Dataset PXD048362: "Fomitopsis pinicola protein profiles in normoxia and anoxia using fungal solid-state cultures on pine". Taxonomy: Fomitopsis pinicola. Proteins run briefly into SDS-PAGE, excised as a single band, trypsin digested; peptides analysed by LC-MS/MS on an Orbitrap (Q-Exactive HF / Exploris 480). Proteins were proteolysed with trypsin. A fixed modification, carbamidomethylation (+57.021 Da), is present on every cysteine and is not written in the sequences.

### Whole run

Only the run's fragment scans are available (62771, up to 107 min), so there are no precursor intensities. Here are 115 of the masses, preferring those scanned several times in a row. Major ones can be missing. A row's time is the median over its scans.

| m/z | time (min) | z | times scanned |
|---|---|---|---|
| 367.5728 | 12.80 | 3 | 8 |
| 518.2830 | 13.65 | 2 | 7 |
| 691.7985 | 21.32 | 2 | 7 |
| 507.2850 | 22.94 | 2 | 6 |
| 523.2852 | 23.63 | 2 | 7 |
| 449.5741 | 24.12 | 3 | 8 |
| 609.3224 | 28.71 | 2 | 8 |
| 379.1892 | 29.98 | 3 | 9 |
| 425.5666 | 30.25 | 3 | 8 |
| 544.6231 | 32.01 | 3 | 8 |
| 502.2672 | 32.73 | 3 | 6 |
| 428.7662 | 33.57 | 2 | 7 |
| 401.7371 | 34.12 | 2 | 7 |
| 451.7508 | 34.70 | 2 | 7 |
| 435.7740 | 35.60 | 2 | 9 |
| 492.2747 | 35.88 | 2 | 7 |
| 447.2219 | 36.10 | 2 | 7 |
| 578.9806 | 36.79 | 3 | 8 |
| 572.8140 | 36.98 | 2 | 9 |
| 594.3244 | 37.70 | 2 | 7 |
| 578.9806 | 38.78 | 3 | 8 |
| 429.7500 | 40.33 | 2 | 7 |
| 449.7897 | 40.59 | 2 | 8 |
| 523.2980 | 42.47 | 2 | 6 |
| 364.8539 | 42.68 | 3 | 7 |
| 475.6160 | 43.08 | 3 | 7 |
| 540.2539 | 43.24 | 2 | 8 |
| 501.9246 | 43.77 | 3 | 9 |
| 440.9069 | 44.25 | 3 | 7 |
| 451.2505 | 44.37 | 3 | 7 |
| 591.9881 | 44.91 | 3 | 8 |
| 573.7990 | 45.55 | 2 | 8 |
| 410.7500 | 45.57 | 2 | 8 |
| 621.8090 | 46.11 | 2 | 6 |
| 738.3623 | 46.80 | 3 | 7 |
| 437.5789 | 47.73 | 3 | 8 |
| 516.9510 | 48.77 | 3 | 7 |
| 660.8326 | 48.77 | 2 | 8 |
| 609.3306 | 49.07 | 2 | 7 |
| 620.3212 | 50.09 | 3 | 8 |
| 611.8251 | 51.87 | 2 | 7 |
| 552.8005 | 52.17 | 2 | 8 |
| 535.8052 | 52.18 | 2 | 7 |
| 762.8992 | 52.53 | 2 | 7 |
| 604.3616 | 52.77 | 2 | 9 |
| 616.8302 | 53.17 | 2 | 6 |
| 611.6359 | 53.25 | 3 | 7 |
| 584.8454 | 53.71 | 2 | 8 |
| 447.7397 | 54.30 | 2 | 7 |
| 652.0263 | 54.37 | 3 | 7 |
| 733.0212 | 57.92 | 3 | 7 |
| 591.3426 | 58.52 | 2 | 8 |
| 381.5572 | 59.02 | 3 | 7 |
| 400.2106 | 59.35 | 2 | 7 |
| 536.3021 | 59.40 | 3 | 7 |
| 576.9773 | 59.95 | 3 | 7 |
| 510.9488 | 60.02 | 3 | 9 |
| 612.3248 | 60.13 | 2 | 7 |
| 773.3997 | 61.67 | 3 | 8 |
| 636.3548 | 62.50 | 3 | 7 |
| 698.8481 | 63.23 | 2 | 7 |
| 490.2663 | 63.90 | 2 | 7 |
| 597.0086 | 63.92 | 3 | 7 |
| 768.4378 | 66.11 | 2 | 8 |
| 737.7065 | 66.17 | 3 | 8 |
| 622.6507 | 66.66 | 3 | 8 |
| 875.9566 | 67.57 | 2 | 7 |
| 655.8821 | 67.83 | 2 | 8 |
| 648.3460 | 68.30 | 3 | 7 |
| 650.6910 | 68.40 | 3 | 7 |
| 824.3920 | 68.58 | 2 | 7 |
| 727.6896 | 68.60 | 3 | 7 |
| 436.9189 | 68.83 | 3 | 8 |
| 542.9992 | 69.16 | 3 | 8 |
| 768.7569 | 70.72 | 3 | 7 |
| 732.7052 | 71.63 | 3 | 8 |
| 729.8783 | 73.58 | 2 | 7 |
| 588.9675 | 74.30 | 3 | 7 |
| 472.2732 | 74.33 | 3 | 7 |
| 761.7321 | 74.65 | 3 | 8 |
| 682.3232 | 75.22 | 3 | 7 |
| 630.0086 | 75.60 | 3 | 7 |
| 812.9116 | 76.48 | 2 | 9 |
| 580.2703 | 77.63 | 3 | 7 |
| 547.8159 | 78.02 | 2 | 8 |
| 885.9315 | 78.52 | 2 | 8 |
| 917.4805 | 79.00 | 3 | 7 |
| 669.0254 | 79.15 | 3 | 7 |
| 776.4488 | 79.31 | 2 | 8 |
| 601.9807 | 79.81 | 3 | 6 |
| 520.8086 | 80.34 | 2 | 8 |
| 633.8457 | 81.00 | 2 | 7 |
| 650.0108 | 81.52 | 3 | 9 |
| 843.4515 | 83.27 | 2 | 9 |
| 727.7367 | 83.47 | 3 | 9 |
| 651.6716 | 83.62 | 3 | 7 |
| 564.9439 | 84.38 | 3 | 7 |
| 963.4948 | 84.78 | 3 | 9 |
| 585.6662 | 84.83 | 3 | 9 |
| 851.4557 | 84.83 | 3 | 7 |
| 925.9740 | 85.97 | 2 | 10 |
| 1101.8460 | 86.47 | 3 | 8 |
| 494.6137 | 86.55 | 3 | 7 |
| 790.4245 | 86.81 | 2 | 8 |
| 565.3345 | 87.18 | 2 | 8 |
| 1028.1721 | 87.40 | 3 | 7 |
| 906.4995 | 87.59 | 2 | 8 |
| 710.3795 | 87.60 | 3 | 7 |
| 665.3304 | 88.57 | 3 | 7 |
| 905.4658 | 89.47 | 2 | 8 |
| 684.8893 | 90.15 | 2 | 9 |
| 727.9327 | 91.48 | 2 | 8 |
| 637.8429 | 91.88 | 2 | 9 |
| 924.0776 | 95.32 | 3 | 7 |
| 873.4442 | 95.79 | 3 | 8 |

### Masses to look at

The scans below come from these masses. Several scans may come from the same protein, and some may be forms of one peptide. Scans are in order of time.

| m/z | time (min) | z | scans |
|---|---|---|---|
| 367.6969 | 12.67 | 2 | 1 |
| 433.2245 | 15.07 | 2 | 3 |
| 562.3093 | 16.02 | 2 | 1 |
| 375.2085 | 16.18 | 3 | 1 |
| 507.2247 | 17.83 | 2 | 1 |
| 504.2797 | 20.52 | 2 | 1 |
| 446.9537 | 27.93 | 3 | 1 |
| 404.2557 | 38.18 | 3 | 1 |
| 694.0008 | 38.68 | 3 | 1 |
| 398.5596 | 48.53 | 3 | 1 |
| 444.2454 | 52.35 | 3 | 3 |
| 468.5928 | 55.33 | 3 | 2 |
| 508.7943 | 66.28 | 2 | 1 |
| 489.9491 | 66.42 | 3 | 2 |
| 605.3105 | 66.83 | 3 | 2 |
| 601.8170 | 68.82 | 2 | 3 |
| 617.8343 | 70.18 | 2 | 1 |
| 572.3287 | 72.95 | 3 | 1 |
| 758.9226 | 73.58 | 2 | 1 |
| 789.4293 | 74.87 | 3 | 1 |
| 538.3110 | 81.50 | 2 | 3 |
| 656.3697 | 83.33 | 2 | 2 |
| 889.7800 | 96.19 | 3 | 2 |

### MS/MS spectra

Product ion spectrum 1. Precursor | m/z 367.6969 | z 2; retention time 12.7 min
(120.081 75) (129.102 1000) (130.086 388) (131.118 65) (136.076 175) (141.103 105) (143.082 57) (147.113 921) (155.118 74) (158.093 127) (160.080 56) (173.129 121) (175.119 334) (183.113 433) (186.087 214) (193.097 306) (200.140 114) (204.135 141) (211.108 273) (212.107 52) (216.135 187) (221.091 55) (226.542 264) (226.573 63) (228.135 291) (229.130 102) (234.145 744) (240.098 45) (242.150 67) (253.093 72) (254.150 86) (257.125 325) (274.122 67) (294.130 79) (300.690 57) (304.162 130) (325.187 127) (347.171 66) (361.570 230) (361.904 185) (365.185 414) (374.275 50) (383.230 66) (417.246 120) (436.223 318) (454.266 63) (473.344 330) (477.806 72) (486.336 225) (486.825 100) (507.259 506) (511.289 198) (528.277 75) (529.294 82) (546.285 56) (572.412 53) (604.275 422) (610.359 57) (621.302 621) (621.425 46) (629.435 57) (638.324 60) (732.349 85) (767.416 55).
Proposed sequence: LNAAMSK, probability 99%
Identified fragments:
y1	147.113
y2	234.145
y3	365.185
y4	436.223
y5	507.259
y6	621.302
b2	228.135
y1-H2O	129.102
y1-NH3	130.086
y2-H2O	216.135
y3-H2O	347.171
y6-NH3	604.275
b2-NH3	211.108
a2	200.140
internal AA	143.082
internal NA-CO	158.093
internal NA	186.087
internal NAA	257.125
internal AAM	274.122

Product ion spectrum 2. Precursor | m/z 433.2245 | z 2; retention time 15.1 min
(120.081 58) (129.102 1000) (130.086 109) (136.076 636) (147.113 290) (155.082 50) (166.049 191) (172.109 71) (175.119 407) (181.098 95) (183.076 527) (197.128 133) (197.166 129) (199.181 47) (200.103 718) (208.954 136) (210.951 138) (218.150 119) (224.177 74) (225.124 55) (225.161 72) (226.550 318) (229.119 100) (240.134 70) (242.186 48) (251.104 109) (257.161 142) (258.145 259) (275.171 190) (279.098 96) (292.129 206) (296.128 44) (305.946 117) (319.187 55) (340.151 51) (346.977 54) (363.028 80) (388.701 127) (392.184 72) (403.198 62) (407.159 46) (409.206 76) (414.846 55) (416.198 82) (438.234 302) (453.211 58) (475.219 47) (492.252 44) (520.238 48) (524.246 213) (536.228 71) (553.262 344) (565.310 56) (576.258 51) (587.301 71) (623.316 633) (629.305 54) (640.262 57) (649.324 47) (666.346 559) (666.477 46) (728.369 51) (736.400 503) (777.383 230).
Proposed sequence: AQIDYQK, probability 98%
Identified fragments:
y1	147.113
y2	275.171
y3	438.234
y4	553.262
y5	666.346
b2	200.103
y1-H2O	129.102
y1-NH3	130.086
y2-H2O	257.161
y2-NH3	258.145
y5-NH3	649.324
y6-NH3	777.383
y6-H2O(2+)	388.701
b2-NH3	183.076
a2	172.109
internal ID	229.119
internal DY-CO	251.104
internal DY	279.098
internal YQ	292.129
internal IDY	392.184
internal DYQ	407.159
internal QIDY	520.238
immonium Y	136.076

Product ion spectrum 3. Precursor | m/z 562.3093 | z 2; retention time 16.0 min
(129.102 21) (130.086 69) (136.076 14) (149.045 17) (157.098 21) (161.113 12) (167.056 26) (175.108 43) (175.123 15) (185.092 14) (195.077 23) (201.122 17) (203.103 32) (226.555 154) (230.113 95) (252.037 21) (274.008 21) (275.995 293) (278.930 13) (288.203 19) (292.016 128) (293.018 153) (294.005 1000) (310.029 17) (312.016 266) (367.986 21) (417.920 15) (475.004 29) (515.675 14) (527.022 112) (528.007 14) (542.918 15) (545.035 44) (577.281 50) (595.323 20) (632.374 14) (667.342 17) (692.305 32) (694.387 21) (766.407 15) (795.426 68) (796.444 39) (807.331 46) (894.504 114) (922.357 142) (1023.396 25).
Proposed sequence: TQVTVEYRK, probability 90%
Identified fragments:
y4	595.323
y5	694.387
y7	894.504
b2	230.113
y1-H2O	129.102
y1-NH3	130.086
immonium Y	136.076

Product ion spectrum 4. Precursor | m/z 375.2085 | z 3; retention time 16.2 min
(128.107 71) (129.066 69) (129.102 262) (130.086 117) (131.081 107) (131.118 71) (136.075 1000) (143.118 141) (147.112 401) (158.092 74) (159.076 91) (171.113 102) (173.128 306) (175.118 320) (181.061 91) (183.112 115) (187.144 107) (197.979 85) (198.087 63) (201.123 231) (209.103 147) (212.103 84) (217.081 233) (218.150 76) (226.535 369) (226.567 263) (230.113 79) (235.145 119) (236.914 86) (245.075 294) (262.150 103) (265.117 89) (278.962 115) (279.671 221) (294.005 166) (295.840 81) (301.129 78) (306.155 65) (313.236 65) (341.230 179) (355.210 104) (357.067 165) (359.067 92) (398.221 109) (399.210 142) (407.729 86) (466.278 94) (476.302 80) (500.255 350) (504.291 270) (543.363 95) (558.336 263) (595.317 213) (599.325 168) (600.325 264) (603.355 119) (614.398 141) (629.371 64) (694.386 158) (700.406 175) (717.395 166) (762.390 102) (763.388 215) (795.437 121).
Same neutral mass as scan 3, at another charge and at about the same time. Shared peaks include scan 3's b2, y4 and y5.
Proposed sequence: TQVTVEYRK, probability 99%
Identified fragments:
y1	147.112
y3	466.278
y4	595.317
y5	694.386
y6	795.437
y6(2+)	398.221
b2	230.113
y1-H2O	129.102
y1-NH3	130.086
b2-H2O	212.103
immonium Y	136.075
Probable second peptide in the scan: IDEYVTHSR [z=3] - y1 175.118, y2 262.150, y3 399.210, y4 500.255, y5 599.325, y6 762.390

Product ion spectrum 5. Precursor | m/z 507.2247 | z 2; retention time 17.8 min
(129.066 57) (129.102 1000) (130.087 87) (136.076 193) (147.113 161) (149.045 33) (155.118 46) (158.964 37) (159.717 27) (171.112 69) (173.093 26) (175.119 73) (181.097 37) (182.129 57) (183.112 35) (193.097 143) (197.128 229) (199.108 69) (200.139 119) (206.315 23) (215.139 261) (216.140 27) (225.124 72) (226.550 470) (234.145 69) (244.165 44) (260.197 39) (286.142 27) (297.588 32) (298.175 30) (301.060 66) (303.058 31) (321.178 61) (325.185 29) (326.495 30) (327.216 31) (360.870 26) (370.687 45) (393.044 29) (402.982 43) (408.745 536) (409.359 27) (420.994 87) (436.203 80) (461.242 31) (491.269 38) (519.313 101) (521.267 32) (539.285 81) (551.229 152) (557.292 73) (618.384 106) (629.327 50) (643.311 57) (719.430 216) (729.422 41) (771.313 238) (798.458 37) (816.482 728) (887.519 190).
Proposed sequence: EIGYDDSSK, probability 99%
Identified fragments:
y1	147.113
y2	234.145
y3	321.178
y4	436.203
y5	551.229
y7	771.313
y1-H2O	129.102
y1-NH3	130.087
b2-H2O	225.124
a2	215.139
immonium Y	136.076

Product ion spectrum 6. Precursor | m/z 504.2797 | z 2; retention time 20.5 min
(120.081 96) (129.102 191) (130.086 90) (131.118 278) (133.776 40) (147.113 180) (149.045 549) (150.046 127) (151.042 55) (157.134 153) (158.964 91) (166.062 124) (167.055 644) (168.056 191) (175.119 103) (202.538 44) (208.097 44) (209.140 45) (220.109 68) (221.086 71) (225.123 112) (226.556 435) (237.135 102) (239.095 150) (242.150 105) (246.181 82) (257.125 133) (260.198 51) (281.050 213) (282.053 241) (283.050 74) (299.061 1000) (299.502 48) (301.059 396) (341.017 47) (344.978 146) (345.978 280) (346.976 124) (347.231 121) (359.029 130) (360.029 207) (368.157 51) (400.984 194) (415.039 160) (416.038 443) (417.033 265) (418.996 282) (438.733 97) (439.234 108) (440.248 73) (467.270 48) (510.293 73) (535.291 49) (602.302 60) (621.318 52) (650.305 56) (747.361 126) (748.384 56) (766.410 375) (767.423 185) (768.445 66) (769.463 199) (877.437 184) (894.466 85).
Proposed sequence: IQGAQYTVK, probability 99%
Identified fragments:
y1	147.113
y2	246.181
y3	347.231
y4	510.293
y7	766.410
y8	894.466
b2	242.150
y1-H2O	129.102
y1-NH3	130.086
y8-NH3	877.437
y8-H2O(2+)	438.733
b2-NH3	225.123
y8-H2O(2+) iso1	439.234

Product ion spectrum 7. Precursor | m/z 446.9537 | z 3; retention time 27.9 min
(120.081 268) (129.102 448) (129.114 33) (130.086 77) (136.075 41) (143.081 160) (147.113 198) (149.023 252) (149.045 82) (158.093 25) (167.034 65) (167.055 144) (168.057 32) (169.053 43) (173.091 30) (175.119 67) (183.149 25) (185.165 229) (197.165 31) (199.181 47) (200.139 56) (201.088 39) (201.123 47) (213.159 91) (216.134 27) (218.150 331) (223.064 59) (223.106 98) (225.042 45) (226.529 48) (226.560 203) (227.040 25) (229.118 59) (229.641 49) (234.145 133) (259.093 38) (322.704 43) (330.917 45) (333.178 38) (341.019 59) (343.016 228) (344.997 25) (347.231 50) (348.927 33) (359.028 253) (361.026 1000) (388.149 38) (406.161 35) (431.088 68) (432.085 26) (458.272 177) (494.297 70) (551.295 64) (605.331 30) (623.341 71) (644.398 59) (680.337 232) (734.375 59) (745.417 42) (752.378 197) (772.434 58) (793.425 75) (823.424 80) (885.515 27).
Proposed sequence: KIVLIDAKPSVR, probability 90%
Identified fragments:
y1	175.119
y4	458.272
y4(2+)	229.641
y7	772.434
y8	885.515
y1-NH3	158.093
immonium R	129.114
Probable second peptide in the scan: AAEEFLSK [z=2] - b2 143.081, y1 147.113, y2 234.145, y3 347.231, y4 494.297, y5 623.341, y6 752.378, y7 823.424

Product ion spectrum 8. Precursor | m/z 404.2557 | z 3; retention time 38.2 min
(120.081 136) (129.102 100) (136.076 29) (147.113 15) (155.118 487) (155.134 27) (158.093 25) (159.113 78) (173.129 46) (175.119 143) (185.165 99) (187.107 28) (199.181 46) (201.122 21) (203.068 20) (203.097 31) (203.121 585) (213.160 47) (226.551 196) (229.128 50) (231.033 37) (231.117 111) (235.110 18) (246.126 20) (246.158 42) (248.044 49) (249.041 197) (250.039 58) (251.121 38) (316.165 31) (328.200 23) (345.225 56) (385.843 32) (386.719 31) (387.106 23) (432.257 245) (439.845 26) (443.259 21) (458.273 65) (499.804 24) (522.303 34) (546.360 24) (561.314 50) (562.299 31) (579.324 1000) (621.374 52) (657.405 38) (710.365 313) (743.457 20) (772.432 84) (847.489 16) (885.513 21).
Compared with scan 7, this peptide measures about 128.09 Da lighter. Shared peaks include that scan's y1, y4, y7 and y8.
Proposed sequence: IVLIDAKPSVR, probability 90%
Identified fragments:
y1	175.119
y4	458.273
y6	657.405
y7	772.432
y7(2+)	386.719
y8	885.513
y8(2+)	443.259
y9(2+)	499.804
b2	213.160
y1-NH3	158.093
a2	185.165
Probable second peptide in the scan: VMFSVAR [z=2] - b2 231.117, y2 246.158, y3 345.225, y4 432.257, y5 579.324, y6 710.365

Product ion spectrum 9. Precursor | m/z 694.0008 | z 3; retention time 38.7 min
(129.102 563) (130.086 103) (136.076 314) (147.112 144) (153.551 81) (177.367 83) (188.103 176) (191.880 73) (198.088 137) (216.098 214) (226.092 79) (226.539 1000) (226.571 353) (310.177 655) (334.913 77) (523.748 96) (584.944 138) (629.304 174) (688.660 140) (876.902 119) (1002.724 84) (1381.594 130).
Proposed sequence: NTIKEIGYDDSSKGFDYK, probability 90%
Identified fragments:
y1	147.112
y2	310.177
y5	629.304
y9(2+)	523.748
y12	1381.594
b2	216.098
y1-H2O	129.102
y1-NH3	130.086
b2-H2O	198.088
b16-H2O(2+)	876.902
a2	188.103
immonium Y	136.076

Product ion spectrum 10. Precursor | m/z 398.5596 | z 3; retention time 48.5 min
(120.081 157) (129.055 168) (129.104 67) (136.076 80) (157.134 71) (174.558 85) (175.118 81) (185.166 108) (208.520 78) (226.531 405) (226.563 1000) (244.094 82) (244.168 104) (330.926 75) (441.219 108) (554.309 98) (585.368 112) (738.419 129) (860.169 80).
Proposed sequence: GGEVLAILHER, probability 99%
Identified fragments:
y1	175.118
y3	441.219
y4	554.309
y6	738.419
b3	244.094

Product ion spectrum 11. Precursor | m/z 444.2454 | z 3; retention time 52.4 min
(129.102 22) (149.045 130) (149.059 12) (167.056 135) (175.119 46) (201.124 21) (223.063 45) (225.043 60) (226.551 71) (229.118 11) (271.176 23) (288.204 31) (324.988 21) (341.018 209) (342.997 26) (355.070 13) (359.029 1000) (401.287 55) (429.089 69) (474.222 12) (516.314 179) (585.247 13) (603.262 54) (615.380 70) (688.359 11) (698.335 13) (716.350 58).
Proposed sequence: KTDEELVDIIR, probability 99%
Identified fragments:
y1	175.119
y2	288.204
y3	401.287
y4	516.314
y5	615.380
b4	474.222
b5	603.262
b6	716.350
y2-NH3	271.176
b5-H2O	585.247
b6-H2O	698.335

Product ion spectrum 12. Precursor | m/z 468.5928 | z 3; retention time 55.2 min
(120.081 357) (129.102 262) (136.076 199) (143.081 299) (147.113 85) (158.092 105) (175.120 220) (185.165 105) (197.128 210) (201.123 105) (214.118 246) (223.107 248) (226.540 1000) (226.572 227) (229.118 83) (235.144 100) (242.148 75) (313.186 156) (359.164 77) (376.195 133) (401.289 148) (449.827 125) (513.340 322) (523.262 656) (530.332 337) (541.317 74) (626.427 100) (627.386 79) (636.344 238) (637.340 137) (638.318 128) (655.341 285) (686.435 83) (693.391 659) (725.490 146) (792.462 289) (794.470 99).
Proposed sequence: DIKPSNILFNSR, probability 99%
Identified fragments:
y1	175.120
y3	376.195
y4	523.262
y5	636.344
b2	229.118
b6	655.341
y1-NH3	158.092
y3-NH3	359.164
b6-NH3	638.318
a2	201.123
internal KPS	313.186
immonium F	120.081

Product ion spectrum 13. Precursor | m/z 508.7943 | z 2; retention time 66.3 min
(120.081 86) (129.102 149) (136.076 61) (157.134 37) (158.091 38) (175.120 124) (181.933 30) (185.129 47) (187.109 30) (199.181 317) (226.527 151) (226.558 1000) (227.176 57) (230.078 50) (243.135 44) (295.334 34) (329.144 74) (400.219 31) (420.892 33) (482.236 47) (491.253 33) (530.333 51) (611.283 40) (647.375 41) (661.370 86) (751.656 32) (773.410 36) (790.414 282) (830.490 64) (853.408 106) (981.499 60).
Proposed sequence: LIEMLIER, probability 85% or another sequence or form, probability 15%
Identified fragments:
y1	175.120
y4	530.333
y5	661.370
y6	790.414
b2	227.176
y1-NH3	158.091
y3-NH3	400.219
a2	199.181
Probable second peptide in the scan: VNDVIKEIESYGR [z=3] - b3 329.144, y4 482.236, y5 611.283, y7 853.408, y8 981.499

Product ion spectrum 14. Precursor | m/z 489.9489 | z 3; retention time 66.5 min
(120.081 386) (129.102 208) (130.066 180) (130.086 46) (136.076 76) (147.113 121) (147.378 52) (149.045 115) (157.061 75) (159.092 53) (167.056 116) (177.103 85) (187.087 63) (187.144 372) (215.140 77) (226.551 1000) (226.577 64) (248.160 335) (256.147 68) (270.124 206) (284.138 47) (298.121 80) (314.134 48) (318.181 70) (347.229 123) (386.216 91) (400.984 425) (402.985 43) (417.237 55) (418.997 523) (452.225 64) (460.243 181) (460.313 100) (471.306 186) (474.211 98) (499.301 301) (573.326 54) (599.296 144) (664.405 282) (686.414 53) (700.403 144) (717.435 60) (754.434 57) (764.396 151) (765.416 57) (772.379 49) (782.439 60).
Proposed sequence: RTGALPWLLPDTK, probability 99%
Identified fragments:
y1	147.113
y2	248.160
y4	460.243
y5	573.326
y6	686.414
b4	386.216
b5	499.301
b7	782.439
y1-H2O	129.102
y1-NH3	130.086
a5	471.306
a7	754.434
immonium W	159.092

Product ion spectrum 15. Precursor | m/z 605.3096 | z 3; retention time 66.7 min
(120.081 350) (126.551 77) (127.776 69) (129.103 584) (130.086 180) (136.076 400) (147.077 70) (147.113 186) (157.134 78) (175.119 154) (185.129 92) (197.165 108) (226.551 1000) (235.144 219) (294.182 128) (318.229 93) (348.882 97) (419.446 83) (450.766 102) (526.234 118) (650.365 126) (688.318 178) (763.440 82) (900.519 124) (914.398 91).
Proposed sequence: KLDTDDPEHIGWLFK, probability 90%
Identified fragments:
y1	147.113
y2	294.182
y5	650.365
y6	763.440
y7	900.519
y7(2+)	450.766
b6	688.318
b8	914.398
b9(2+)	526.234
y1-H2O	129.103
y1-NH3	130.086
immonium F	120.081

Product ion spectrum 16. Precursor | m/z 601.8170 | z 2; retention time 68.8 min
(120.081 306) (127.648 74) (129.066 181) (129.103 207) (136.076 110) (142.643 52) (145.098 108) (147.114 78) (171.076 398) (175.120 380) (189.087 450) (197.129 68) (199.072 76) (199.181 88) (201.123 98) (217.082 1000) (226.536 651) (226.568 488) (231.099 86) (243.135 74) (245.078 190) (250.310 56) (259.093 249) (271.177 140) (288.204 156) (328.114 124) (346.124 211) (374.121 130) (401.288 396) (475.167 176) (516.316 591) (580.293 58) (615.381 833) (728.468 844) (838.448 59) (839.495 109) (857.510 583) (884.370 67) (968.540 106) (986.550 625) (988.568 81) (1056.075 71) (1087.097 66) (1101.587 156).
Against scan 11, the neutral mass is about 128.09 Da lighter. Shared peaks include that scan's y1, y2, y3, y4 and y5. Moved by the same mass: scan 11's b4 to 346.124 (b3 here), b5 to 475.167 (b4 here).
Proposed sequence: TDEELVDIIR, probability 99%
Identified fragments:
y1	175.120
y2	288.204
y3	401.288
y4	516.316
y5	615.381
y6	728.468
y7	857.510
y8	986.550
y9	1101.587
b2	217.082
b3	346.124
b4	475.167
y2-NH3	271.177
y7-H2O	839.495
y8-H2O	968.540
b2-H2O	199.072
b3-H2O	328.114
a2	189.087
internal EE-CO	231.099
internal EL	243.135
internal DE	245.078
internal EE	259.093
internal DEE	374.121

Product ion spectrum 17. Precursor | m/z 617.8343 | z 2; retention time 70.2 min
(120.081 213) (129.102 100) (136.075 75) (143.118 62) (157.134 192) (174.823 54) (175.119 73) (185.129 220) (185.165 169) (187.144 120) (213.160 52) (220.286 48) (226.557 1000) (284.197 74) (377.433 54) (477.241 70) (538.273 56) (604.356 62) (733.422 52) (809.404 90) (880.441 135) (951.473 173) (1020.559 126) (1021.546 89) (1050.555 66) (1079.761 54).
Proposed sequence: AIVAAEFIMNR, probability 99%
Identified fragments:
y1	175.119
y6	809.404
y7	880.441
y8	951.473
b2	185.129
b3	284.197
a2	157.134
immonium F	120.081

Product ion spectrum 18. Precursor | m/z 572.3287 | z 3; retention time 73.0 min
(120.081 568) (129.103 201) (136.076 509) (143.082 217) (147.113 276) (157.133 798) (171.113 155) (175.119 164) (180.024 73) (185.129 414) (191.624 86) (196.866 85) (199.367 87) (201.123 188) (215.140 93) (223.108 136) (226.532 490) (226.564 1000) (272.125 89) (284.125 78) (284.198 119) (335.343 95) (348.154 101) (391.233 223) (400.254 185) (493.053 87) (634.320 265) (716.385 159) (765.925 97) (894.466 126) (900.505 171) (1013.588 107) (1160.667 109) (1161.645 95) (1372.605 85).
Proposed sequence: AIVAAEFIMNRVPGVK, probability 90%
Identified fragments:
y1	147.113
y4	400.254
y8	900.505
y9	1013.588
y10	1160.667
y13(2+)	716.385
y14(2+)	765.925
b2	185.129
b3	284.198
y1-H2O	129.103
a2	157.133
internal AAE	272.125
internal AEF	348.154
immonium F	120.081

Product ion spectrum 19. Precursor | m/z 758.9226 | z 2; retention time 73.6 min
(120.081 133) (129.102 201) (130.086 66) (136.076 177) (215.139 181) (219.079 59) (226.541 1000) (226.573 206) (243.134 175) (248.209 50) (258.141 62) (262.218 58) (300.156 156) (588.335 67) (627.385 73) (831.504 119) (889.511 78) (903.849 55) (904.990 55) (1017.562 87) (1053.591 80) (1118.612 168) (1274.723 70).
Proposed sequence: IEGVTWSLTQGVVK, probability 90%
Identified fragments:
y8	831.504
y9	1017.562
y10	1118.612
y12	1274.723
b2	243.134
b3	300.156
y1-H2O	129.102
y1-NH3	130.086
a2	215.139

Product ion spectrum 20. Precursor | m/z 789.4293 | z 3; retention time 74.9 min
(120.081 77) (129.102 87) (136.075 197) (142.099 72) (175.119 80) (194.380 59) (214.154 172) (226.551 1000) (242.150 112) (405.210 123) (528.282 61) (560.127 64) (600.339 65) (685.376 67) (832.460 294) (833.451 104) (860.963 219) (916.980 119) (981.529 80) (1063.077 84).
Proposed sequence: QLYLQGPPQLEELTRPNLEK, probability 90%
Identified fragments:
y5	600.339
y14(2+)	832.460
y15(2+)	860.963
y17(2+)	981.529
y18(2+)	1063.077
b2	242.150
b3	405.210
y1-H2O	129.102
b6-H2O	685.376
a2	214.154
immonium Y	136.075

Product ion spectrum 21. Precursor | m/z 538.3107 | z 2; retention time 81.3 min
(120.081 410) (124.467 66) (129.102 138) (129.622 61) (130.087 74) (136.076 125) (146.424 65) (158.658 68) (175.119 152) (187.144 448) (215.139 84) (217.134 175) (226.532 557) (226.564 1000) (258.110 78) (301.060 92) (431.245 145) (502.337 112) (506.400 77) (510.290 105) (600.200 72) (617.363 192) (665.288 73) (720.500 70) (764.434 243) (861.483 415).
Proposed sequence: TLPFDLTLR, probability 99%
Identified fragments:
y1	175.119
y4	502.337
y5	617.363
y6	764.434
y7	861.483
y7(2+)	431.245
b2	215.139
a2	187.144
immonium F	120.081

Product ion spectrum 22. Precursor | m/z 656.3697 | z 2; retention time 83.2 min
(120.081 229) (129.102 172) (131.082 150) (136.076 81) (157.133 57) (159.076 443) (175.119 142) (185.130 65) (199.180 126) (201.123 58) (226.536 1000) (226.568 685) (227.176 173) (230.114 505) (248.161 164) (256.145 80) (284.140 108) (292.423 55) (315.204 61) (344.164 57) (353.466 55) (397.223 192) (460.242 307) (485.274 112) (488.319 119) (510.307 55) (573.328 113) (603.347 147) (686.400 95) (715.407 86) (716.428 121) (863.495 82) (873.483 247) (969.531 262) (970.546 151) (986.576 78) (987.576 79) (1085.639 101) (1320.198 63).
Compared with scan 14, the neutral mass is about 156.10 Da lighter. Shared peaks include that scan's y2, y4, y5 and y6. Shifted by that mass: scan 14's b4 to 230.114 (b3 here).
Proposed sequence: TGALPWLLPDTK, probability 99%
Identified fragments:
y2	248.161
y4	460.242
y5	573.328
y6	686.400
y8	969.531
y8(2+)	485.274
b2	159.076
b3	230.114
y1-H2O	129.102
a2	131.082
internal LPW	397.223
internal LPWL	510.307

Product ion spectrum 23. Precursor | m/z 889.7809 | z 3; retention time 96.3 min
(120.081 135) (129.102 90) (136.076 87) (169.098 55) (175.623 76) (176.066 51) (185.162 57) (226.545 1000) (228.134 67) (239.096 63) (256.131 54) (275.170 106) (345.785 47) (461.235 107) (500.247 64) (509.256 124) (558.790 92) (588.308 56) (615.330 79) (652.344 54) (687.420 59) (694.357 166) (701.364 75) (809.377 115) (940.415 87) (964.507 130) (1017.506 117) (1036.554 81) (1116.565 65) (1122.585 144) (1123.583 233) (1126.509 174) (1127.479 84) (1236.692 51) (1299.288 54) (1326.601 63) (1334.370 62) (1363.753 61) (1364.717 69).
Proposed sequence: QGTKPATEGFVLIAQWMDGTNFQK, probability 90%
Identified fragments:
y2	275.170
y6	694.357
y7	809.377
y8	940.415
y9	1126.509
b10	1017.506
b10(2+)	509.256
b11	1116.565
b11(2+)	558.790
b12(2+)	615.330
y1-H2O	129.102
b10-H2O(2+)	500.247
immonium F	120.081

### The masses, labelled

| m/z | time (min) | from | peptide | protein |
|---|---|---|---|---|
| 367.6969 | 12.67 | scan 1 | LNAAMSK | S-adenosylmethionine synthase (S8DPI6) |
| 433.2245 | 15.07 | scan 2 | AQIDYQK | S-adenosylmethionine synthase (S8DPI6) |
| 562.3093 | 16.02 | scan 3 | TQVTVEYRK | S-adenosylmethionine synthase (S8DPI6) |
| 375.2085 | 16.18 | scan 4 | TQVTVEYRK | S-adenosylmethionine synthase (S8DPI6) |
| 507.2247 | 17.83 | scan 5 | EIGYDDSSK | S-adenosylmethionine synthase (S8DPI6) |
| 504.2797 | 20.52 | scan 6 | IQGAQYTVK | Protein kinase domain-containing protein (S8EM92) |
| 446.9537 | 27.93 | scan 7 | KIVLIDAKPSVR | Protein kinase domain-containing protein (S8EM92) |
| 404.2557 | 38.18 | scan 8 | IVLIDAKPSVR | Protein kinase domain-containing protein (S8EM92) |
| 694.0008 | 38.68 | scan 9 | NTIKEIGYDDSSKGFDYK | S-adenosylmethionine synthase (S8DPI6) |
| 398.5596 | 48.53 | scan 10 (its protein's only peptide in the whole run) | GGEVLAILHER | Spindle pole body component (S8E124) (rests on one peptide) |
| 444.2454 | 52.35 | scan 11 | KTDEELVDIIR | S-adenosylmethionine synthase (S8DPI6) |
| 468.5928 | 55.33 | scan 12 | DIKPSNILFNSR | Protein kinase domain-containing protein (S8EM92) |
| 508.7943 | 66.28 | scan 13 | LIEMLIER | NEDD8-activating enzyme E1 catalytic subunit (S8E540) |
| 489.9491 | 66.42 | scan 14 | RTGALPWLLPDTK | S-adenosylmethionine synthase (S8DPI6) |
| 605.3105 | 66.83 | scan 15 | KLDTDDPEHIGWLFK | NEDD8-activating enzyme E1 catalytic subunit (S8E540) |
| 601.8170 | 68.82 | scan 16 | TDEELVDIIR | S-adenosylmethionine synthase (S8DPI6) |
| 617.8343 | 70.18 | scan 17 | AIVAAEFIMNR | NEDD8-activating enzyme E1 catalytic subunit (S8E540) |
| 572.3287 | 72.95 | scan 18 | AIVAAEFIMNRVPGVK | NEDD8-activating enzyme E1 catalytic subunit (S8E540) |
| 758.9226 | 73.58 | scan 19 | IEGVTWSLTQGVVK | NEDD8-activating enzyme E1 catalytic subunit (S8E540) |
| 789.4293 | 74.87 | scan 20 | QLYLQGPPQLEELTRPNLEK | NEDD8-activating enzyme E1 catalytic subunit (S8E540) |
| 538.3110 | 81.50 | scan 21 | TLPFDLTLR | NEDD8-activating enzyme E1 catalytic subunit (S8E540) |
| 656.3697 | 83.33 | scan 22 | TGALPWLLPDTK | S-adenosylmethionine synthase (S8DPI6) |
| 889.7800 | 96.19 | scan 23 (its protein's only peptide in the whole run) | QGTKPATEGFVLIAQWMDGTNFQK | Uncharacterized protein (S8DII7) (rests on one peptide) |

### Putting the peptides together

- Scans 1, 2, 3, 4, 5, 9, 11, 14, 16 and 22: 9 peptides of S-adenosylmethionine synthase (FOMPIDRAFT_1025924, S8DPI6, Fomitopsis schrenkii). These scans cover residues 74-80, 84-101, 158-164, 167-188 and 338-348 of its 393 residues.
- Scans 6, 7, 8 and 12: 4 peptides of Protein kinase domain-containing protein (FOMPIDRAFT_1039674, S8EM92, Fomitopsis schrenkii). These scans cover residues 155-166, 248-259 and 293-301 of its 443 residues.
- Scans 13, 15, 17, 18, 19, 20 and 21: 7 peptides of NEDD8-activating enzyme E1 catalytic subunit (FOMPIDRAFT_1148591, S8E540, Fomitopsis schrenkii). These scans cover residues 106-121, 243-257, 268-281, 359-366, 382-401 and 419-427 of its 431 residues.